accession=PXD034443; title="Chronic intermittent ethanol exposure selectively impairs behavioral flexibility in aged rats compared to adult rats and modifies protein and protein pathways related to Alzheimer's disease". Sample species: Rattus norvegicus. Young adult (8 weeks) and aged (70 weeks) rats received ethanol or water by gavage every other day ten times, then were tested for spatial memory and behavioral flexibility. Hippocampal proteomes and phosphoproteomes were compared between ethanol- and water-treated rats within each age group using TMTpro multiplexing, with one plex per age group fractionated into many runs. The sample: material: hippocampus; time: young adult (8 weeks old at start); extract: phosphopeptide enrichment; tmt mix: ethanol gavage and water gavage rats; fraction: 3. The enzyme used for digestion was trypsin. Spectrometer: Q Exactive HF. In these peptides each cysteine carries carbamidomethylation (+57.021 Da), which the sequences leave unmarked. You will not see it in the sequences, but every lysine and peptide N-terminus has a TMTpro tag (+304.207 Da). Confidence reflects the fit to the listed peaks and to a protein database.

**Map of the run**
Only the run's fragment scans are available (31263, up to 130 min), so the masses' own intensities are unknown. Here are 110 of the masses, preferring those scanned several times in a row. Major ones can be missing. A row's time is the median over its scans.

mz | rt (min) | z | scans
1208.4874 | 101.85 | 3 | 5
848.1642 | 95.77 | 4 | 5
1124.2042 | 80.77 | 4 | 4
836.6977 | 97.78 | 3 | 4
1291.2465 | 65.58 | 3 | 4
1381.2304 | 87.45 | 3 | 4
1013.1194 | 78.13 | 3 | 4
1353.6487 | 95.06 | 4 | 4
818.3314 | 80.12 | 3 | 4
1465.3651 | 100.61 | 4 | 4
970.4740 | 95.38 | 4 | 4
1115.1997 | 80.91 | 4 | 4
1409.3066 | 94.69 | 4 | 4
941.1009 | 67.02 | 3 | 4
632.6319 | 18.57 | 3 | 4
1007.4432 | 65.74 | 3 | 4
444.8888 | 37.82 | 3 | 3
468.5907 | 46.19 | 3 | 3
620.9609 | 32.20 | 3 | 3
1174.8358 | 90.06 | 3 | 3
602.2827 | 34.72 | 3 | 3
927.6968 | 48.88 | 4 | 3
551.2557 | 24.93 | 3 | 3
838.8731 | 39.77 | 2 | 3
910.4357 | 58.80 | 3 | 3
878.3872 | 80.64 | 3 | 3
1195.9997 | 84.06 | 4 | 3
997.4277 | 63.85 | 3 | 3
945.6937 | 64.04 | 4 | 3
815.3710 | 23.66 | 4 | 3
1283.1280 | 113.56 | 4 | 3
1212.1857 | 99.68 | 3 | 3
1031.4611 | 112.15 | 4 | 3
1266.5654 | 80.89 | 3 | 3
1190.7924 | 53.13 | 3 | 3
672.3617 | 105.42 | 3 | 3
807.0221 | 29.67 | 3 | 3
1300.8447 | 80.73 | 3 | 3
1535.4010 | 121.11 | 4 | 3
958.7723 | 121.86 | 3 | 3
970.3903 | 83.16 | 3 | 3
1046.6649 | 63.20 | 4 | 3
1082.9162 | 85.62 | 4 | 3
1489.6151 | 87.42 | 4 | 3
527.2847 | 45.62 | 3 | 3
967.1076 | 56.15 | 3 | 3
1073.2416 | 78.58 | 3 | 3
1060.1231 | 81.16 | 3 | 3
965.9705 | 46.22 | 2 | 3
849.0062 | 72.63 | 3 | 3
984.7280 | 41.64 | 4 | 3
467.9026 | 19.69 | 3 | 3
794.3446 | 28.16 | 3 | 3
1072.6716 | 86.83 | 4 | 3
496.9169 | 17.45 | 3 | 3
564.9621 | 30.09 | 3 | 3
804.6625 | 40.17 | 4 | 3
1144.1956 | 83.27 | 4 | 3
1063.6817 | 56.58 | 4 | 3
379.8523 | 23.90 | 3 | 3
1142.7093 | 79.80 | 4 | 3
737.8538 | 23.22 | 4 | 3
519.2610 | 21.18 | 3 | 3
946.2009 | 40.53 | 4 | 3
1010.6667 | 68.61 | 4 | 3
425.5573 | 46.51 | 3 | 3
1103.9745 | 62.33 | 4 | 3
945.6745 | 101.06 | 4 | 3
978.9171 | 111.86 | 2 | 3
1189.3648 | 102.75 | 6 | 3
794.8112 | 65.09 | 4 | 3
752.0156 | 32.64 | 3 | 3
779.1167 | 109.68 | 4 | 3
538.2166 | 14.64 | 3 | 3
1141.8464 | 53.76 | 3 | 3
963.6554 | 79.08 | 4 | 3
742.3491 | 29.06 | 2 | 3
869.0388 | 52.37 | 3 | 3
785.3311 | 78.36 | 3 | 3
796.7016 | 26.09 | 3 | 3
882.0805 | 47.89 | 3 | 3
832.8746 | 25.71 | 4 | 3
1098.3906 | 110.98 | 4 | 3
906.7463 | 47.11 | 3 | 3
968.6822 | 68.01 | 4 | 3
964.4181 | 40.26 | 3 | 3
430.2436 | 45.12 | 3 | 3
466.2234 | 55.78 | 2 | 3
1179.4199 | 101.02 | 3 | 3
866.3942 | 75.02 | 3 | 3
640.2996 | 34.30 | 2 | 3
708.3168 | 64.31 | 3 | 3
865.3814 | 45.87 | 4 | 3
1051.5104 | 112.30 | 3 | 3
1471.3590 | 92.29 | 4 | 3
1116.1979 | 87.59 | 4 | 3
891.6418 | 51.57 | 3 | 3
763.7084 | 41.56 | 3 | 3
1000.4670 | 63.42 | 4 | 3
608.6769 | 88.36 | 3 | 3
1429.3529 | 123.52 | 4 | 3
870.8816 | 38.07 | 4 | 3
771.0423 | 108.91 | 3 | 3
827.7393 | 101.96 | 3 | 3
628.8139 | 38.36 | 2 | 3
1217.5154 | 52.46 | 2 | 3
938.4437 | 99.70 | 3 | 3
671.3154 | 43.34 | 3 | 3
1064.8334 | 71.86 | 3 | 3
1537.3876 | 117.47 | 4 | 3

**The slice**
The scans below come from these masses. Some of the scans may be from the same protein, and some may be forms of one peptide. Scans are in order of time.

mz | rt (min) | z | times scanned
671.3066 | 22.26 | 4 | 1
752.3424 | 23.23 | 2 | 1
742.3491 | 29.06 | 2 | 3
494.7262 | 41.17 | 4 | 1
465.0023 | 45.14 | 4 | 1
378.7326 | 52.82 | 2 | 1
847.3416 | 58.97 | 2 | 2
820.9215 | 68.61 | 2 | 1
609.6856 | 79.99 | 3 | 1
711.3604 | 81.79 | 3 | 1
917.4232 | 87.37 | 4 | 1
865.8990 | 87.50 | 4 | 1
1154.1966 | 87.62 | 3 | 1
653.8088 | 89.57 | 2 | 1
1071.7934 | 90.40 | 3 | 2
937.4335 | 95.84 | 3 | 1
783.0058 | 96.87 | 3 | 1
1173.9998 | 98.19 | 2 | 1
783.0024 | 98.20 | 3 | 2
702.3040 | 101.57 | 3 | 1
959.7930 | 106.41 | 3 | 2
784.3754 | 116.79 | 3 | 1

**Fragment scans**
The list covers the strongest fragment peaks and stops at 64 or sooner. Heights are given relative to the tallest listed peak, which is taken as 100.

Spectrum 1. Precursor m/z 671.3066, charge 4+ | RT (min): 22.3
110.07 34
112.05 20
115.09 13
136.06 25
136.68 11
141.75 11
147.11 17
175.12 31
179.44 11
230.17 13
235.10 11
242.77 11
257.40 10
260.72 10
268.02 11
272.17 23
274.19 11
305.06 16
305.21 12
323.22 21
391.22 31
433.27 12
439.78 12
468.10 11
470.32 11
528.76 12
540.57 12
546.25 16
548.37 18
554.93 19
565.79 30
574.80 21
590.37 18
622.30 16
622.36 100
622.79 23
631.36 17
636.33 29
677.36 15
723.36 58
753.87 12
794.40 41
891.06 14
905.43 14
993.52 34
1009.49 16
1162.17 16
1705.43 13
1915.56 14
Proposed peptide: NRHS(ph)PDHPGM(ox)GSSQASSSSSLR
Confidence in the match: high, 90%
Protein: Mediator of RNA polymerase II transcription subunit 19 (Med19, D3ZAP1)
Peak annotations: 110.07 is imm H, 175.12 is y1, 305.21 is cleaved tag, 391.22 is b4-H3PO4^2+, 546.25 is b6^2+, 565.79 is b7-H3PO4^2+, 636.33 is y6, 723.36 is y7, 794.40 is y8, 905.43 is y9-NH3, 993.52 is b6-H3PO4, 1009.49 is y10

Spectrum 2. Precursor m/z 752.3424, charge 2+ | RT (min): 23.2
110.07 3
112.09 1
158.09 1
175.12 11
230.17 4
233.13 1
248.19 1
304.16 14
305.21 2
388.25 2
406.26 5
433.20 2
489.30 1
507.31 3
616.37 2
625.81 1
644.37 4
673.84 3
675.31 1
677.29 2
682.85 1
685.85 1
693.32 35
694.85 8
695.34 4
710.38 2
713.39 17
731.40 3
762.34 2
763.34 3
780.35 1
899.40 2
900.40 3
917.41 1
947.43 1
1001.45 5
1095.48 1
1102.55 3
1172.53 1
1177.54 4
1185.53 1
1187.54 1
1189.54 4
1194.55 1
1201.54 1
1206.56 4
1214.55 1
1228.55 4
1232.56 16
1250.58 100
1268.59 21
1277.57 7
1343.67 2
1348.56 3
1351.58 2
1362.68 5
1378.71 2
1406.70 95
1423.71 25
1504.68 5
Proposed peptide: TTHS(ph)PYEER
Confidence in the match: very high, 98%
Protein: RNA binding motif protein 15B (Rbm15b, A0ABK0LX55)
Peak annotations: 110.07 is imm H, 112.09 is imm R-NH3, 158.09 is y1-NH3, 175.12 is y1, 304.16 is y2, 305.21 is cleaved tag, 406.26 is b1, 433.20 is y3, 489.30 is b2-H2O, 507.31 is b2, 616.37 is a3, 644.37 is b3, 675.31 is y5-H2O, 693.32 is y5, 713.39 is b4-H3PO4, 762.34 is y6-H3PO4, 899.40 is y7-H3PO4, 1102.55 is b7-H3PO4

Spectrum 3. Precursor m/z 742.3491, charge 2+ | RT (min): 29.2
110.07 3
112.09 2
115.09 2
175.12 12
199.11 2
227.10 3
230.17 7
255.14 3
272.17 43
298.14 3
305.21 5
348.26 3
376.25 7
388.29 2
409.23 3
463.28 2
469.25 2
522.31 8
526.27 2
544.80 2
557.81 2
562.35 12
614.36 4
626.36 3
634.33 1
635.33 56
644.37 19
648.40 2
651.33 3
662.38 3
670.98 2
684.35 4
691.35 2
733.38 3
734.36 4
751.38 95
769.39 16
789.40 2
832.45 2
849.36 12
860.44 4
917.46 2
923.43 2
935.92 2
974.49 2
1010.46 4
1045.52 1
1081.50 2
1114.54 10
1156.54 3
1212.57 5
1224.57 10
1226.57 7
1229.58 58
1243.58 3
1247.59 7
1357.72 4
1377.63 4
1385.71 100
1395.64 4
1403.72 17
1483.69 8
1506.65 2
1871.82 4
Proposed peptide: ASGDPGAGGAS(ph)PR
Confidence in the match: very high, 99%
Protein: RNA binding motif protein 15B (Rbm15b, A0ABK0LX55)
Peak annotations: 112.09 is imm R-NH3, 175.12 is y1, 255.14 is y2-NH3, 272.17 is y2, 305.21 is cleaved tag, 348.26 is a1, 376.25 is b1, 463.28 is b2, 469.25 is y5-H3PO4, 526.27 is y6-H3PO4, 635.33 is b4, 751.38 is y9-H3PO4, 789.40 is b6, 832.45 is a7, 849.36 is y9, 860.44 is b7, 917.46 is b8, 923.43 is y11-H3PO4, 974.49 is b9, 1010.46 is y12-H3PO4, 1045.52 is b10, 1114.54 is b11-H3PO4, 1483.69 is prec

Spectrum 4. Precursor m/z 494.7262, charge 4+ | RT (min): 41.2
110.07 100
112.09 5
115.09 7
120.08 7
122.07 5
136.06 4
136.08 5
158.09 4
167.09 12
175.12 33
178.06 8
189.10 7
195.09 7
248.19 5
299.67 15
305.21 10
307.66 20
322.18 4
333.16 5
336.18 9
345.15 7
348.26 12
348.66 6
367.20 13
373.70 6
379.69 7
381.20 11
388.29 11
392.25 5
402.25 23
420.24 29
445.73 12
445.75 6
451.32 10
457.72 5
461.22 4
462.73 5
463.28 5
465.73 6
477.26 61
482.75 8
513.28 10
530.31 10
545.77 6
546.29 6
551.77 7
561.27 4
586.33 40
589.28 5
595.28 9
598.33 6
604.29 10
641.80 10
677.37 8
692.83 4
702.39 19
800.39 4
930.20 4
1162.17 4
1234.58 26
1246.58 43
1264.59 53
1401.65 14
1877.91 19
Proposed peptide: DGHGSSS(ph)FDRELER
Confidence in the match: low, 45%
Alternative assignments: DGHGSS(ph)SFDRELER, low, 40%; DGHGS(ph)SSFDRELER, very low, 10%
Positional isomers that this scan does not fully resolve.
Protein: Pre-mRNA-splicing factor 38B (Prpf38b, Q6AXY7)
Peak annotations (top candidate): 110.07 is imm H, 112.09 is imm R-NH3, 120.08 is imm F, 158.09 is y1-NH3, 167.09 is internal GH-CO, 175.12 is y1, 195.09 is internal GH, 305.21 is cleaved tag, 307.66 is b3^2+, 336.18 is b4^2+, 379.69 is b5^2+, 392.25 is a1, 420.24 is b1, 457.72 is b7-H3PO4^2+, 477.26 is b2, 482.75 is y7^2+, 546.29 is y4, 586.33 is a3, 604.29 is y10-H3PO4^2+, 702.39 is y5, 800.39 is y6-NH3, 1264.59 is y11-H3PO4, 1401.65 is y12-H3PO4

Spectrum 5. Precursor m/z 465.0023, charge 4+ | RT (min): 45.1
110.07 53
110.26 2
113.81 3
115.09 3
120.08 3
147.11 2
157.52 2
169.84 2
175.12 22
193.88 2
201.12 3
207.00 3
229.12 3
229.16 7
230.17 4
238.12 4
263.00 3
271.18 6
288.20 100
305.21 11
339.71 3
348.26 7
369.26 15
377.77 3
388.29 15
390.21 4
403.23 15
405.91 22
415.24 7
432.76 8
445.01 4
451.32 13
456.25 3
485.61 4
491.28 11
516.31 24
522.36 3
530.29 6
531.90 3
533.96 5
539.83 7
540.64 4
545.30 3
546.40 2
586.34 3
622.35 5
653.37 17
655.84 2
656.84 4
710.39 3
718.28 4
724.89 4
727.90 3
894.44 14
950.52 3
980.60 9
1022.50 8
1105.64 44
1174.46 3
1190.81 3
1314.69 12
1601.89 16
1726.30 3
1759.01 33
Proposed peptide: KQDS(ph)GHLDLR
Confidence in the match: very high, 99%
Protein: mRNA m(6)A methyltransferase (Mettl3, Q4V8G6)
Peak annotations: 110.07 is imm H, 175.12 is y1, 201.12 is internal LD-CO, 229.12 is internal LD, 271.18 is y2-NH3, 288.20 is y2, 305.21 is cleaved tag, 369.26 is b1^2+, 390.21 is y7-H3PO4^2+, 403.23 is y3, 516.31 is y4, 622.35 is b6-H3PO4^2+, 653.37 is y5, 710.39 is y6, 894.44 is y8-H3PO4, 980.60 is b3, 1022.50 is y9-H3PO4

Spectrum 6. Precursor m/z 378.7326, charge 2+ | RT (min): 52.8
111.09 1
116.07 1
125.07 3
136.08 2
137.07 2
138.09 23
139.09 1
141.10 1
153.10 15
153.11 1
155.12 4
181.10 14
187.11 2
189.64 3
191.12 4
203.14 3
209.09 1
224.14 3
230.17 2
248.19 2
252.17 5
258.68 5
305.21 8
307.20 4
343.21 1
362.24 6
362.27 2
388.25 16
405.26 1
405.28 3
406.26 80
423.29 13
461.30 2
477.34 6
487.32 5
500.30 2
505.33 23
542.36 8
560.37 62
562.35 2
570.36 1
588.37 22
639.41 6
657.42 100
Proposed peptide: unassigned

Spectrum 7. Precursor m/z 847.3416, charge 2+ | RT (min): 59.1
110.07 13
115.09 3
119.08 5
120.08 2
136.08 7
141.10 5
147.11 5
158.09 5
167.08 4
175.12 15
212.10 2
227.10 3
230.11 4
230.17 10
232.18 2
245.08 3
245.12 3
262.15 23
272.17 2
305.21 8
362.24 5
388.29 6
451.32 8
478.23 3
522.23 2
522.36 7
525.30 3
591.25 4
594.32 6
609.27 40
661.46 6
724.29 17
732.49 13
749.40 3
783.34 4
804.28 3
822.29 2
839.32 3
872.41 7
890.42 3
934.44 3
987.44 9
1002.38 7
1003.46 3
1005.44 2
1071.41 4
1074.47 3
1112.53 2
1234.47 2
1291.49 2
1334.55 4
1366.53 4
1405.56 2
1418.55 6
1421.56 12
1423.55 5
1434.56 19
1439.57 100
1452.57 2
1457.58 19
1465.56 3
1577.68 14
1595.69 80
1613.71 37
Proposed peptide: GYS(ph)YDDSMESR
Confidence in the match: very high, 99%
Protein: Pre-mRNA-splicing factor CWC22 homolog (Cwc22, A6HMK0)
Peak annotations: 136.08 is imm Y, 158.09 is y1-NH3, 175.12 is y1, 245.12 is y2-NH3, 262.15 is y2, 305.21 is cleaved tag, 362.24 is b1, 522.23 is y4, 525.30 is b2, 591.25 is y5-H2O, 594.32 is b3-H3PO4, 609.27 is y5, 724.29 is y6, 822.29 is y7-NH3, 839.32 is y7, 872.41 is b5-H3PO4, 987.44 is b6-H3PO4, 1002.38 is y8, 1071.41 is y9-H3PO4, 1074.47 is b7-H3PO4, 1234.47 is y10-H3PO4, 1334.55 is b9-H3PO4

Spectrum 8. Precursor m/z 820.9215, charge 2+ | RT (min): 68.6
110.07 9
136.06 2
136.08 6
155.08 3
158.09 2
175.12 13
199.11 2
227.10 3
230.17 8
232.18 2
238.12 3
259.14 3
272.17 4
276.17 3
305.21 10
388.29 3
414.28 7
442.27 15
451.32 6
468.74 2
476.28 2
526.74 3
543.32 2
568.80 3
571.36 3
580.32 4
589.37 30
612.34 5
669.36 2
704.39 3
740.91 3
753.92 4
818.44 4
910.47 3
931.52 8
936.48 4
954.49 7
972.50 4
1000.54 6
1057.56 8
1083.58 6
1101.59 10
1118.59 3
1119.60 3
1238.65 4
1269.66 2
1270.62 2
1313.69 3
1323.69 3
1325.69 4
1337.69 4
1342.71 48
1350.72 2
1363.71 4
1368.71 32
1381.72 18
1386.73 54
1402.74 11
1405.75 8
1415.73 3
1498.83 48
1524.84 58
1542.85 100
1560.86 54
Proposed peptide: HTS(ph)LNDLSLTR
Confidence in the match: very high, 99%
Protein: Janus kinase and microtubule-interacting protein 1 (Jakmip1, Q3SWS9)
Peak annotations: 110.07 is imm H, 158.09 is y1-NH3, 175.12 is y1, 259.14 is y2-NH3, 276.17 is y2, 305.21 is cleaved tag, 414.28 is a1, 442.27 is b1, 476.28 is y4, 526.74 is b6^2+, 543.32 is b2, 571.36 is y5-H2O, 589.37 is y5, 612.34 is b3-H3PO4, 704.39 is y6, 818.44 is y7, 931.52 is y8, 954.49 is b6-H3PO4, 1000.54 is y9-H3PO4, 1101.59 is y10-H3PO4

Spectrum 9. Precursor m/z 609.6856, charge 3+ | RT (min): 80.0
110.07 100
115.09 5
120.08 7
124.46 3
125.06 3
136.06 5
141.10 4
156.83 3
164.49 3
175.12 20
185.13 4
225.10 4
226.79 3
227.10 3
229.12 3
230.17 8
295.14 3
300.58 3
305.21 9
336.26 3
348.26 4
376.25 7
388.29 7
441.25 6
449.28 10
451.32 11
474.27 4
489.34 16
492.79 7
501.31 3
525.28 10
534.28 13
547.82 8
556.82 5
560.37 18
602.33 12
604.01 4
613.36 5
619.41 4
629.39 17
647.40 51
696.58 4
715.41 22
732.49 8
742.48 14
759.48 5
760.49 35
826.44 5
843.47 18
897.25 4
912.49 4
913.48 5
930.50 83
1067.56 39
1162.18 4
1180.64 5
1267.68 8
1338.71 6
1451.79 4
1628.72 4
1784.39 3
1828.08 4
Proposed peptide: ALASIHSQLQGLER
Confidence in the match: very high, 99%
Protein: Protein tweety homolog 1 (Ttyh1, P0C5X8)
Peak annotations: 110.07 is imm H, 175.12 is y1, 185.13 is internal LA, 225.10 is internal HS, 305.21 is cleaved tag, 348.26 is a1, 376.25 is b1, 449.28 is b6^2+, 474.27 is y4, 489.34 is b2, 492.79 is b7^2+, 525.28 is y9-H2O^2+, 534.28 is y9^2+, 547.82 is b8-H2O^2+, 556.82 is b8^2+, 560.37 is b3, 602.33 is y5, 604.01 is prec-NH3^3+, 613.36 is b9^2+, 619.41 is a4, 629.39 is b4-H2O, 647.40 is b4, 715.41 is y6, 732.49 is a5, 742.48 is b5-H2O, 760.49 is b5, 826.44 is y7-NH3, 843.47 is y7, 912.49 is y8-H2O, 913.48 is y8-NH3, 930.50 is y8, 1067.56 is y9, 1180.64 is y10, 1267.68 is y11, 1338.71 is y12, 1451.79 is y13

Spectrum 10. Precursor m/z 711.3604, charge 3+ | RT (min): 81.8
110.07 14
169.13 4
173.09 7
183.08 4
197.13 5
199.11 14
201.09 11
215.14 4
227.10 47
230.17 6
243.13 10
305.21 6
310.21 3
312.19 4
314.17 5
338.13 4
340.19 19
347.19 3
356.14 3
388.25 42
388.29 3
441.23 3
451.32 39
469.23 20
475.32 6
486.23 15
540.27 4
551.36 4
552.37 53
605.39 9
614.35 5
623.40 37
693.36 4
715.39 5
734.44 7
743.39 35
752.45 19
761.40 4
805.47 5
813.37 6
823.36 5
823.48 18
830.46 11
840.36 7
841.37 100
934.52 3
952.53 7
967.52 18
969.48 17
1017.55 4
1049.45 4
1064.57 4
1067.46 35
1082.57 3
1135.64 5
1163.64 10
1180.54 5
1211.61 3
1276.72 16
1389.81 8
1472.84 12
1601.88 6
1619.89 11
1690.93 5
Proposed peptide: T(ph)PEEPELEAEATK
Confidence in the match: very high, 99%
Protein: Nucleolar protein 3 (Nol3, Q62881)
Peak annotations: 173.09 is internal AT, 183.08 is internal EA-H2O, 199.11 is internal PE-CO, 201.09 is internal EA, 215.14 is internal EL-CO, 227.10 is internal PE, 243.13 is internal EL, 305.21 is cleaved tag, 314.17 is internal LEA, 338.13 is internal PEE-H2O, 340.19 is internal PEL, 356.14 is internal PEE, 451.32 is y1, 469.23 is internal EPEL, 486.23 is b1, 540.27 is internal PELEA, 552.37 is y2, 605.39 is y3-H2O, 614.35 is b3-H3PO4, 623.40 is y3, 734.44 is y4-H2O, 743.39 is b4-H3PO4, 752.45 is y4, 805.47 is y5-H2O, 813.37 is a4, 823.36 is b4-H2O, 823.48 is y5, 841.37 is b4, 934.52 is y6-H2O, 952.53 is y6, 969.48 is b6-H3PO4, 1049.45 is b6-H2O, 1067.46 is b6, 1082.57 is b7-H3PO4, 1180.54 is b7, 1211.61 is b8-H3PO4

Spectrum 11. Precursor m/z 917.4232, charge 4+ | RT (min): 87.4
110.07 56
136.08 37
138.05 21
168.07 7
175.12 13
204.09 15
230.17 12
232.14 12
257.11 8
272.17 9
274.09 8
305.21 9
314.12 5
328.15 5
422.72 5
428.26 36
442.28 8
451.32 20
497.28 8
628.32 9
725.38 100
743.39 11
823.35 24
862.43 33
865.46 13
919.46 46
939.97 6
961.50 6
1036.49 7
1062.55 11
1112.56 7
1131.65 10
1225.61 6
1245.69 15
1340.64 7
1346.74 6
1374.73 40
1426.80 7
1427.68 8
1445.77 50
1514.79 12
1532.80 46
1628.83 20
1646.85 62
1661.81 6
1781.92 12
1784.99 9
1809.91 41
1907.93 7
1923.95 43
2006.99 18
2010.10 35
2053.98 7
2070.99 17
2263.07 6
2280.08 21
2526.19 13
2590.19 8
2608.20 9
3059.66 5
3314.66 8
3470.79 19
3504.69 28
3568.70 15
Proposed peptide: ERPISMINEASNYNM(ox)ASDYTVHPMS(ph)PVGR
Confidence in the match: very high, 98%
Protein: Pleckstrin homology domain containing A5 (Plekha5, E9PTG5)
Peak annotations: 110.07 is imm H, 136.08 is imm Y, 175.12 is y1, 232.14 is y2, 305.21 is cleaved tag, 428.26 is y4, 497.28 is y5-H3PO4, 628.32 is y6-H3PO4, 725.38 is y7-H3PO4, 823.35 is y7, 862.43 is y8-H3PO4, 961.50 is y9-H3PO4, 1062.55 is y10-H3PO4, 1131.65 is b7, 1225.61 is y11-H3PO4, 1245.69 is b8, 1340.64 is y12-H3PO4, 1346.74 is a9, 1374.73 is b9, 1427.68 is y13-H3PO4, 1445.77 is b10, 1514.79 is b11-H2O, 1532.80 is b11, 1628.83 is b12-H2O, 1646.85 is b12, 1781.92 is a13, 1809.91 is b13, 1923.95 is b14, 2006.99 is b15-CH4SO, 2053.98 is b15-NH3, 2070.99 is b15, 2280.08 is b18-CH4SO, 2590.19 is b20-H2O, 2608.20 is b20

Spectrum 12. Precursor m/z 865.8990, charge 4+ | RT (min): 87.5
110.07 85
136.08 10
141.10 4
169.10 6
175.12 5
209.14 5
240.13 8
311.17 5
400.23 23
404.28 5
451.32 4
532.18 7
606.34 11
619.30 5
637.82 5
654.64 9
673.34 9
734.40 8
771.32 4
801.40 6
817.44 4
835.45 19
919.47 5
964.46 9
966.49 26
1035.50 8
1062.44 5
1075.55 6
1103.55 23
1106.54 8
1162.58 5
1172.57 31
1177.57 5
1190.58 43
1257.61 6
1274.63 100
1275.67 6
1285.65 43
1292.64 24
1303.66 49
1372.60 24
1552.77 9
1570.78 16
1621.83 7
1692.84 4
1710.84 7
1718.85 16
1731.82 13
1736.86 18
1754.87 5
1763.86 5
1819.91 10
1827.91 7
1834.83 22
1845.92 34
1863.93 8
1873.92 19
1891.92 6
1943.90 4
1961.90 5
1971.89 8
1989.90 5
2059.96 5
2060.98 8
Proposed peptide: VSDQTMHSIPTS(ph)PSHVPAAAYQGFS(ph)PQR
Confidence in the match: moderate, 80%
Alternative assignments: VSDQTMHSIPTSPS(ph)HVPAAAYQGFS(ph)PQR, very low, 15%; VSDQTMHSIPT(ph)SPSHVPAAAYQGFS(ph)PQR, very low, 5%
Positional isomers that this scan does not fully resolve.
Protein: Pleckstrin homology domain containing A5 (Plekha5, E9PTG5)
Peak annotations (top candidate): 110.07 is imm H, 136.08 is imm Y, 141.10 is internal PA-CO, 169.10 is internal PA, 175.12 is y1, 240.13 is internal PAA, 311.17 is internal PAAA, 400.23 is y3, 404.28 is b1, 606.34 is b3, 637.82 is y12-H3PO4^2+, 673.34 is y6-H3PO4, 734.40 is b4, 771.32 is y6, 801.40 is y7-H3PO4, 817.44 is b5-H2O, 835.45 is b5, 964.46 is y8-H3PO4, 966.49 is b6, 1035.50 is y9-H3PO4, 1062.44 is y8, 1075.55 is a7, 1103.55 is b7, 1106.54 is y10-H3PO4, 1162.58 is a8, 1172.57 is b8-H2O, 1177.57 is y11-H3PO4, 1190.58 is b8, 1274.63 is y12-H3PO4, 1275.67 is a9, 1285.65 is b9-H2O, 1303.66 is b9, 1372.60 is y12, 1570.78 is b12-H3PO4, 1754.87 is b14-H3PO4, 1834.83 is b14-H2O, 1891.92 is b15-H3PO4, 1971.89 is b15-H2O, 1989.90 is b15

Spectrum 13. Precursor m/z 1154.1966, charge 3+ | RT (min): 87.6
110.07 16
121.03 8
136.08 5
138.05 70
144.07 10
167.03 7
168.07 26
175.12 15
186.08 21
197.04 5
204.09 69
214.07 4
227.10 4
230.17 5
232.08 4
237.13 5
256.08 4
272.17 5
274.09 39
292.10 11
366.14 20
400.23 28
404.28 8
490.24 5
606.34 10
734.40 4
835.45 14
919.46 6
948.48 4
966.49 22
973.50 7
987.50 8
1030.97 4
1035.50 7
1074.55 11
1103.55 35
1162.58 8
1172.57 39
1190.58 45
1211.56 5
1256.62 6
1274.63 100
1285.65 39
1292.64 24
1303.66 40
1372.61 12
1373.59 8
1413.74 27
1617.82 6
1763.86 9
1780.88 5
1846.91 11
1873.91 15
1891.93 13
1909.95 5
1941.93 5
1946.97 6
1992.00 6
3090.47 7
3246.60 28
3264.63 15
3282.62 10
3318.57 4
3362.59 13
Proposed peptide: VSDQTMHSIPTS(ph)PSHVPAAAYQGFS(ph)PQR
Confidence in the match: low, 45%
Alternative assignments: VSDQTMHSIPTSPS(ph)HVPAAAYQGFS(ph)PQR, very low, 30%; VSDQTMHSIPT(ph)SPSHVPAAAYQGFS(ph)PQR, very low, 15%
Positional isomers that this scan does not fully resolve.
Protein: Pleckstrin homology domain containing A5 (Plekha5, E9PTG5)
Peak annotations (top candidate): 110.07 is imm H, 136.08 is imm Y, 175.12 is y1, 237.13 is internal HV, 400.23 is y3, 404.28 is b1, 606.34 is b3, 734.40 is b4, 835.45 is b5, 948.48 is b6-H2O, 966.49 is b6, 1035.50 is y9-H3PO4, 1103.55 is b7, 1162.58 is a8, 1172.57 is b8-H2O, 1190.58 is b8, 1274.63 is y12-H3PO4, 1285.65 is b9-H2O, 1303.66 is b9, 1372.61 is y12, 1891.93 is b15-H3PO4

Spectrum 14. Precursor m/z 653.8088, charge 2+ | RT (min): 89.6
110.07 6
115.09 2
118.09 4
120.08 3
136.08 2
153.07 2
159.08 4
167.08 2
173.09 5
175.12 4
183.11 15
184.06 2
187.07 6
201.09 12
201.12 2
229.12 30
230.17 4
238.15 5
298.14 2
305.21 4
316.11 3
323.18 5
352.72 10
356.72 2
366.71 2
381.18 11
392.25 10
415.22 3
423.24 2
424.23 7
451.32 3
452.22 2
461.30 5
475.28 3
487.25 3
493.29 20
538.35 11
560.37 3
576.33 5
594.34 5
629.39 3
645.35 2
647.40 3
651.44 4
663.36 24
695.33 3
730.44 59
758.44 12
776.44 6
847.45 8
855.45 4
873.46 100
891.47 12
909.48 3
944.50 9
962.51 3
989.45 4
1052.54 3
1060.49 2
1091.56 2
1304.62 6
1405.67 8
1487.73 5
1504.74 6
Proposed peptide: STTS(ph)LDAEV
Confidence in the match: very high, 98%
Protein: Ladinin 1 (Lad1, G3V779)
Peak annotations: 118.09 is y1, 229.12 is y2-H2O, 305.21 is cleaved tag, 316.11 is internal DAE, 392.25 is b1, 475.28 is b2-H2O, 493.29 is b2, 576.33 is b3-H2O, 594.34 is b3, 663.36 is b4-H3PO4, 776.44 is b5-H3PO4, 891.47 is b6-H3PO4, 962.51 is b7-H3PO4, 989.45 is b6, 1060.49 is b7, 1091.56 is b8-H3PO4

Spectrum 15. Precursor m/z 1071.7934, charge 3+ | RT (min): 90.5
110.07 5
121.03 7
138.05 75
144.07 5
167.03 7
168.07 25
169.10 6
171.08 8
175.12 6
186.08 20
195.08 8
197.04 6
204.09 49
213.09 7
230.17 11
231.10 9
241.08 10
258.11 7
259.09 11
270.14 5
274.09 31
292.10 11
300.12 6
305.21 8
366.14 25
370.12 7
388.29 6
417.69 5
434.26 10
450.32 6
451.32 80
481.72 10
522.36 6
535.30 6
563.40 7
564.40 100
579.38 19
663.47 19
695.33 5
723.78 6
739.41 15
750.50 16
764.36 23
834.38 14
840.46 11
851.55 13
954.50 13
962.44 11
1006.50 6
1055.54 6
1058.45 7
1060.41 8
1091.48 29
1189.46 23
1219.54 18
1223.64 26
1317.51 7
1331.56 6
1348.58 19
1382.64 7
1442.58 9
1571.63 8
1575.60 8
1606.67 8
Proposed peptide: ETCS(ph)PVS(ph)EGEEFSSPATNTCGAK
Confidence in the match: moderate, 70%
Alternative assignments: ETCS(ph)PVSEGEEFSS(ph)PATNTCGAK, very low, 20%; ETCS(ph)PVSEGEEFS(ph)SPATNTCGAK, very low, 5%
Positional isomers that this scan does not fully resolve.
Protein: Solute carrier family 7, member 14 (Slc7a14, D3ZSU3)
Peak annotations (top candidate): 270.14 is internal PAT, 305.21 is cleaved tag, 434.26 is b1, 451.32 is y1, 522.36 is y2, 535.30 is b2, 579.38 is y3, 695.33 is b3, 739.41 is y4, 764.36 is b4-H3PO4, 840.46 is y5, 954.50 is y6, 1055.54 is y7, 1058.45 is b6, 1223.64 is y9, 1442.58 is b10-H3PO4, 1571.63 is b11-H3PO4

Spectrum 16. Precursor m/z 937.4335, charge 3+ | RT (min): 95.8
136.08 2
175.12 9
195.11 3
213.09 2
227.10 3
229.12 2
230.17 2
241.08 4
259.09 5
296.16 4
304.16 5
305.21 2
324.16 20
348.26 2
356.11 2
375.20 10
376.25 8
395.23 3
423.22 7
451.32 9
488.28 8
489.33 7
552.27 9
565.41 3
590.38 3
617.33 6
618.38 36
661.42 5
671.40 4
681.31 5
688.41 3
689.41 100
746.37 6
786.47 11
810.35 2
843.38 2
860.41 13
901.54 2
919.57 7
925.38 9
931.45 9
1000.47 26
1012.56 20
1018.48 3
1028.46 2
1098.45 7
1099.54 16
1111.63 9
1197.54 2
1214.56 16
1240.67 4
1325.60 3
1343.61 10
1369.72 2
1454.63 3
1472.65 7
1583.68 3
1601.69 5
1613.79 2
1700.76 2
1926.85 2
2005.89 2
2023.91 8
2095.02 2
Proposed peptide: ALEAPPEVEEEDVS(ph)ANEELAER
Confidence in the match: very high, 99%
Protein: Zinc finger (CCCH type), RNA binding motif and serine/arginine rich 1 (Zrsr2-ps1, Q5RK33)
Peak annotations: 175.12 is y1, 195.11 is internal PP, 227.10 is internal PE, 229.12 is internal EV, 241.08 is internal EE-H2O, 259.09 is internal EE, 304.16 is y2, 305.21 is cleaved tag, 324.16 is internal PPE, 348.26 is a1, 375.20 is y3, 376.25 is b1, 423.22 is internal PPEV, 488.28 is y4, 489.33 is b2, 552.27 is internal PPEVE, 590.38 is a3, 617.33 is y5, 618.38 is b3, 661.42 is a4, 671.40 is b4-H2O, 681.31 is internal PPEVEE, 689.41 is b4, 746.37 is y6, 786.47 is b5, 843.38 is y7-NH3, 860.41 is y7, 931.45 is y8, 1000.47 is y9-H3PO4, 1012.56 is b7, 1098.45 is y9, 1099.54 is y10-H3PO4, 1111.63 is b8, 1214.56 is y11-H3PO4, 1240.67 is b9, 1343.61 is y12-H3PO4, 1369.72 is b10, 1472.65 is y13-H3PO4, 1601.69 is y14-H3PO4, 1613.79 is b12, 1700.76 is y15-H3PO4, 1926.85 is y17-H3PO4, 2023.91 is y18-H3PO4

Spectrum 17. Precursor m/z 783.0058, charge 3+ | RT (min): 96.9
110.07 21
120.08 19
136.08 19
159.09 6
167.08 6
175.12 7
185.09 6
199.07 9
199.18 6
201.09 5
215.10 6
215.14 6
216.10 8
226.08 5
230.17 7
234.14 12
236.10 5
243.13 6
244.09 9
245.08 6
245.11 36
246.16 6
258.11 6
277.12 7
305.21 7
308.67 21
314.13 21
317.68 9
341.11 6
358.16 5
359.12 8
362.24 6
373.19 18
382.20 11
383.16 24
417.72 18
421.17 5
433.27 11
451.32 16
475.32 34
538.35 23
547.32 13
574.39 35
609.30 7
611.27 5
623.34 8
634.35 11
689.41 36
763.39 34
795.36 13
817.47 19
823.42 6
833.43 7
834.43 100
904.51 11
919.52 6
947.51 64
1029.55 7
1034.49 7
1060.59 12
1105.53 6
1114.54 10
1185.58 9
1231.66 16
Proposed peptide: QNSEALIENDELDCS(ph)PE
Confidence in the match: very high, 99%
Protein: Solute carrier family 7, member 14 (Slc7a14, D3ZSU3)
Peak annotations: 245.11 is y2, 305.21 is cleaved tag, 314.13 is y3-H3PO4, 341.11 is internal END-H2O, 358.16 is internal DEL, 359.12 is internal END, 433.27 is b1, 547.32 is b2, 634.35 is b3, 763.39 is b4, 834.43 is b5, 919.52 is a6, 947.51 is b6, 1060.59 is b7

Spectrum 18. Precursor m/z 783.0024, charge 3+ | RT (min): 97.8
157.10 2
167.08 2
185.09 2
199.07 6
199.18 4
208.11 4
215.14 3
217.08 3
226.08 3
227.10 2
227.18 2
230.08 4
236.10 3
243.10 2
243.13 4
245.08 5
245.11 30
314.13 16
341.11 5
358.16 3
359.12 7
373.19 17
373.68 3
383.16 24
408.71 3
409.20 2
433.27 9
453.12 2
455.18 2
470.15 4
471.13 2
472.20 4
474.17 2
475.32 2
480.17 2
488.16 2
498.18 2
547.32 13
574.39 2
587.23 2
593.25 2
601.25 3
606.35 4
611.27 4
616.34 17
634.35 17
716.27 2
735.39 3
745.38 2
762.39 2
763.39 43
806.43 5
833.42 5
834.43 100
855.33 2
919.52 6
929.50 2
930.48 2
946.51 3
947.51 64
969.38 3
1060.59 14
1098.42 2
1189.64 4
Same precursor as scan 17. Recurring here: scan 17's b1, b2, b3, b4, b5, b6, b7 and y2.
Proposed peptide: QNSEALIENDELDCS(ph)PE
Confidence in the match: very high, 99%
Protein: Solute carrier family 7, member 14 (Slc7a14, D3ZSU3)
Peak annotations: 199.07 is internal SE-H2O, 199.18 is internal LI-CO, 215.14 is internal IE-CO, 217.08 is internal SE, 227.10 is y2-H2O, 227.18 is internal LI, 230.08 is internal ND, 243.13 is internal IE, 245.08 is internal DE, 245.11 is y2, 314.13 is y3-H3PO4, 341.11 is internal END-H2O, 358.16 is internal DEL, 359.12 is internal END, 433.27 is b1, 472.20 is internal IEND, 474.17 is y4-H3PO4, 488.16 is internal ENDE, 547.32 is b2, 606.35 is a3, 616.34 is b3-H2O, 634.35 is b3, 735.39 is a4, 745.38 is b4-H2O, 763.39 is b4, 806.43 is a5, 834.43 is b5, 919.52 is a6, 929.50 is b6-H2O, 930.48 is b6-NH3, 947.51 is b6, 1060.59 is b7, 1189.64 is b8

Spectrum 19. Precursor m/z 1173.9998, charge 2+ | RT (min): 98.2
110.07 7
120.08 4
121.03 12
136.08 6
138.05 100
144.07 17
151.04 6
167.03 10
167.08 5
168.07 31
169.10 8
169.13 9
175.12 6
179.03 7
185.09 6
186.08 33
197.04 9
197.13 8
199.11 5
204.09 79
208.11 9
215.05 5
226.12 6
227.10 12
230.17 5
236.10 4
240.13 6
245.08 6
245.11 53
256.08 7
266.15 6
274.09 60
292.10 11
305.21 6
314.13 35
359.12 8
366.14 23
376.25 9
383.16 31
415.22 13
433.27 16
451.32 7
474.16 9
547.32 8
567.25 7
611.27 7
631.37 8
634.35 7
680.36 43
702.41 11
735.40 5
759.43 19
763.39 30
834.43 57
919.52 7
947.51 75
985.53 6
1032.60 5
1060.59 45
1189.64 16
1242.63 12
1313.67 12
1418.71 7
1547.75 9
Same neutral mass as scan 18, in a different charge state and at about the same time. The peaks in common include that scan's b2, b3, b4, b5, b6, b7, b8 and y2.
Proposed peptide: QNSEALIENDELDCS(ph)PE
Confidence in the match: very high, 99%
Protein: Solute carrier family 7, member 14 (Slc7a14, D3ZSU3)
Peak annotations: 227.10 is y2-H2O, 245.11 is y2, 305.21 is cleaved tag, 314.13 is y3-H3PO4, 359.12 is internal END, 433.27 is b1, 474.16 is y4-H3PO4, 547.32 is b2, 634.35 is b3, 735.40 is a4, 763.39 is b4, 834.43 is b5, 919.52 is a6, 947.51 is b6, 1032.60 is a7, 1060.59 is b7, 1189.64 is b8, 1418.71 is b10, 1547.75 is b11

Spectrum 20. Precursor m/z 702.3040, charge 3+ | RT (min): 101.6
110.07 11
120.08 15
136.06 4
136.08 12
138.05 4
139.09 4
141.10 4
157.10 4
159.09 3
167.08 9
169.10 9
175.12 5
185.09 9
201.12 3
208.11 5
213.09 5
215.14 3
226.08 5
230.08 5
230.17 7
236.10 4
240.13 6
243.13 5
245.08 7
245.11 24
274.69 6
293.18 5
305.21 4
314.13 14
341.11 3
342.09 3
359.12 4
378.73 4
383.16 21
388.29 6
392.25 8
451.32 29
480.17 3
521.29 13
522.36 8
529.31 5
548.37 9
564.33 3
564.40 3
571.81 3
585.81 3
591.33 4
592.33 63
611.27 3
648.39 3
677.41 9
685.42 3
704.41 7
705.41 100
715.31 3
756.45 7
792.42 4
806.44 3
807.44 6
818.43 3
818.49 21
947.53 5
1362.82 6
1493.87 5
Relative to scan 19, the neutral mass is about 242.09 Da lighter. Shared peaks include that scan's y2. Moved by the same mass: that scan's b3 to 392.25 (b1 here), b4 to 521.29 (b2 here), b5 to 592.33 (b3 here), b6 to 705.41 (b4 here), b7 to 818.49 (b5 here).
Proposed peptide: SEALIENDELDCS(ph)PE
Confidence in the match: very high, 99%
Protein: Solute carrier family 7, member 14 (Slc7a14, D3ZSU3)
Peak annotations: 215.14 is internal IE-CO, 230.08 is internal ND, 243.13 is internal IE, 245.08 is internal DE, 245.11 is y2, 305.21 is cleaved tag, 314.13 is y3-H3PO4, 341.11 is internal END-H2O, 359.12 is internal END, 392.25 is b1, 521.29 is b2, 564.33 is a3, 592.33 is b3, 677.41 is a4, 705.41 is b4, 818.49 is b5, 947.53 is b6

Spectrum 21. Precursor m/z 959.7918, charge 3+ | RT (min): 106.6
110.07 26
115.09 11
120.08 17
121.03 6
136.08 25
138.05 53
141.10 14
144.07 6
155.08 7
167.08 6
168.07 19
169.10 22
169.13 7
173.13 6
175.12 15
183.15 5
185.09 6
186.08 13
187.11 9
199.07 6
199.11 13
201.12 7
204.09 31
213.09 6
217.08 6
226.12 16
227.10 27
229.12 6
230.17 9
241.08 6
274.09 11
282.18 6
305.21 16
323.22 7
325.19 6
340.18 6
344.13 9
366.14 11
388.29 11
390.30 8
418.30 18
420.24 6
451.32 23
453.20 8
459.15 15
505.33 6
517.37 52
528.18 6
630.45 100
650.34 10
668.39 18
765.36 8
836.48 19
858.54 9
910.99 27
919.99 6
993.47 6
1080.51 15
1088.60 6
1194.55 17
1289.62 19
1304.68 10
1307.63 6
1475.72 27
Proposed peptide: LVLPMDDSEPALNSLDDTRHS(ph)PA
Confidence in the match: high, 90%
Alternative assignments: LVLPMDDSEPALNSLDDT(ph)RHSPA, very low, 10%
Positional isomers that this scan does not fully resolve.
Protein: Sodium/hydrogen exchanger 6 (Slc9a6, D3ZJ86)
Peak annotations (top candidate): 110.07 is imm H, 169.10 is y2-H2O, 187.11 is y2, 282.18 is internal PAL, 305.21 is cleaved tag, 344.13 is internal PMD, 390.30 is a1, 418.30 is b1, 459.15 is internal PMDD, 517.37 is b2, 630.45 is b3, 650.34 is y6-H3PO4, 765.36 is y7-H3PO4, 858.54 is b5, 993.47 is y9-H3PO4, 1080.51 is y10-H3PO4, 1088.60 is b7, 1194.55 is y11-H3PO4, 1304.68 is b9, 1307.63 is y12-H3PO4, 1475.72 is y14-H3PO4

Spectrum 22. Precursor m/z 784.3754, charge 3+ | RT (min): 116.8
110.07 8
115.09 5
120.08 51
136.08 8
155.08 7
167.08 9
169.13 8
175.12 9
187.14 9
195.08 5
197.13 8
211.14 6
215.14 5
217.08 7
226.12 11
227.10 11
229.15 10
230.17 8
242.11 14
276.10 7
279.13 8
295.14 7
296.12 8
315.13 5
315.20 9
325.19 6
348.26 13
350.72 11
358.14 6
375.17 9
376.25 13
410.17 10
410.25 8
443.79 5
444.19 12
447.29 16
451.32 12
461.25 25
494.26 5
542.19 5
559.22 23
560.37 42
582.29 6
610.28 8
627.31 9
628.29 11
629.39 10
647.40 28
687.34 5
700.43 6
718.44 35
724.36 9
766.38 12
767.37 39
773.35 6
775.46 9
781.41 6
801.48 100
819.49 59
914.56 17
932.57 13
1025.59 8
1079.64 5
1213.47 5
Proposed peptide: AALSATIFSEGQTLDS(ph)PQM
Confidence in the match: high, 95%
Protein: Methylthioribose-1-phosphate isomerase (Mri1, Q5HZE4)
Peak annotations: 120.08 is imm F, 187.14 is internal TI-CO, 197.13 is internal TI-H2O, 215.14 is internal TI, 217.08 is internal SE, 226.12 is internal PQ, 315.13 is internal EGQ, 348.26 is a1, 358.14 is y3-NH3, 375.17 is y3, 376.25 is b1, 444.19 is y4-H3PO4, 447.29 is b2, 559.22 is y5-H3PO4, 560.37 is b3, 629.39 is b4-H2O, 647.40 is b4, 700.43 is b5-H2O, 718.44 is b5, 773.35 is y7-H3PO4, 801.48 is b6-H2O, 819.49 is b6, 914.56 is b7-H2O, 932.57 is b7, 1079.64 is b8

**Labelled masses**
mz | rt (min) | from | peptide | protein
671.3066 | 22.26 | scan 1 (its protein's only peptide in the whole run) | NRHS(ph)PDHPGM(ox)GSSQASSSSSLR | Med19 (rests on one peptide)
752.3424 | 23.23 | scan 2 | TTHS(ph)PYEER | Rbm15b
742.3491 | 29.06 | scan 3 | ASGDPGAGGAS(ph)PR | Rbm15b
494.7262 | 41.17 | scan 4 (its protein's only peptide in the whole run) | DGHGSSS(ph)FDRELER (site uncertain) | Prpf38b (rests on one peptide)
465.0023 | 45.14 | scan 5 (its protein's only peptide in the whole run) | KQDS(ph)GHLDLR | Mettl3 (rests on one peptide)
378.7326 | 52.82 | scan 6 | unassigned | -
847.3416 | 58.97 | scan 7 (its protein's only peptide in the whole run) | GYS(ph)YDDSMESR | Cwc22 (rests on one peptide)
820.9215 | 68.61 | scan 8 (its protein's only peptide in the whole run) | HTS(ph)LNDLSLTR | Jakmip1 (rests on one peptide)
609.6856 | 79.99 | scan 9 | ALASIHSQLQGLER | Ttyh1
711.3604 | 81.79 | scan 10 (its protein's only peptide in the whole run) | T(ph)PEEPELEAEATK | Nol3 (rests on one peptide)
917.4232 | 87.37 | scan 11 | ERPISMINEASNYNM(ox)ASDYTVHPMS(ph)PVGR | Plekha5
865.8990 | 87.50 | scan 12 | VSDQTMHSIPTS(ph)PSHVPAAAYQGFS(ph)PQR (site uncertain) | Plekha5
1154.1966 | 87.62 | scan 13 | VSDQTMHSIPTS(ph)PSHVPAAAYQGFS(ph)PQR (site uncertain) | Plekha5
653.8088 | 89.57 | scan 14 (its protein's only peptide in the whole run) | STTS(ph)LDAEV | Lad1 (rests on one peptide)
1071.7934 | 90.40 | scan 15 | ETCS(ph)PVS(ph)EGEEFSSPATNTCGAK (site uncertain) | Slc7a14
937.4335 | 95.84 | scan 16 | ALEAPPEVEEEDVS(ph)ANEELAER | Zrsr2-ps1
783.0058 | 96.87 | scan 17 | QNSEALIENDELDCS(ph)PE | Slc7a14
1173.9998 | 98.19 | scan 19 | QNSEALIENDELDCS(ph)PE | Slc7a14
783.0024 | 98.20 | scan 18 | QNSEALIENDELDCS(ph)PE | Slc7a14
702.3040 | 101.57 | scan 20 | SEALIENDELDCS(ph)PE | Slc7a14
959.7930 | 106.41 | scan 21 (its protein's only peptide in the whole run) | LVLPMDDSEPALNSLDDTRHS(ph)PA (site uncertain) | Slc9a6 (rests on one peptide)
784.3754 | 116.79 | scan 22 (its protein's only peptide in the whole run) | AALSATIFSEGQTLDS(ph)PQM | Mri1 (rests on one peptide)

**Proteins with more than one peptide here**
- Scans 2 and 3: 2 peptides of RNA binding motif protein 15B (Rbm15b, A0ABK0LX55). These scans cover residues 97-109 and 603-611 of its 920 residues.
- Scans 11, 12 and 13: 2 peptides of Pleckstrin homology domain containing A5 (Plekha5, E9PTG5). These scans cover residues 117-145 and 539-566 of its 1281 residues.
- Scans 15, 17, 18, 19 and 20: 3 peptides of Solute carrier family 7, member 14 (Slc7a14, D3ZSU3). These scans cover residues 462-484 and 755-771 of its 771 residues.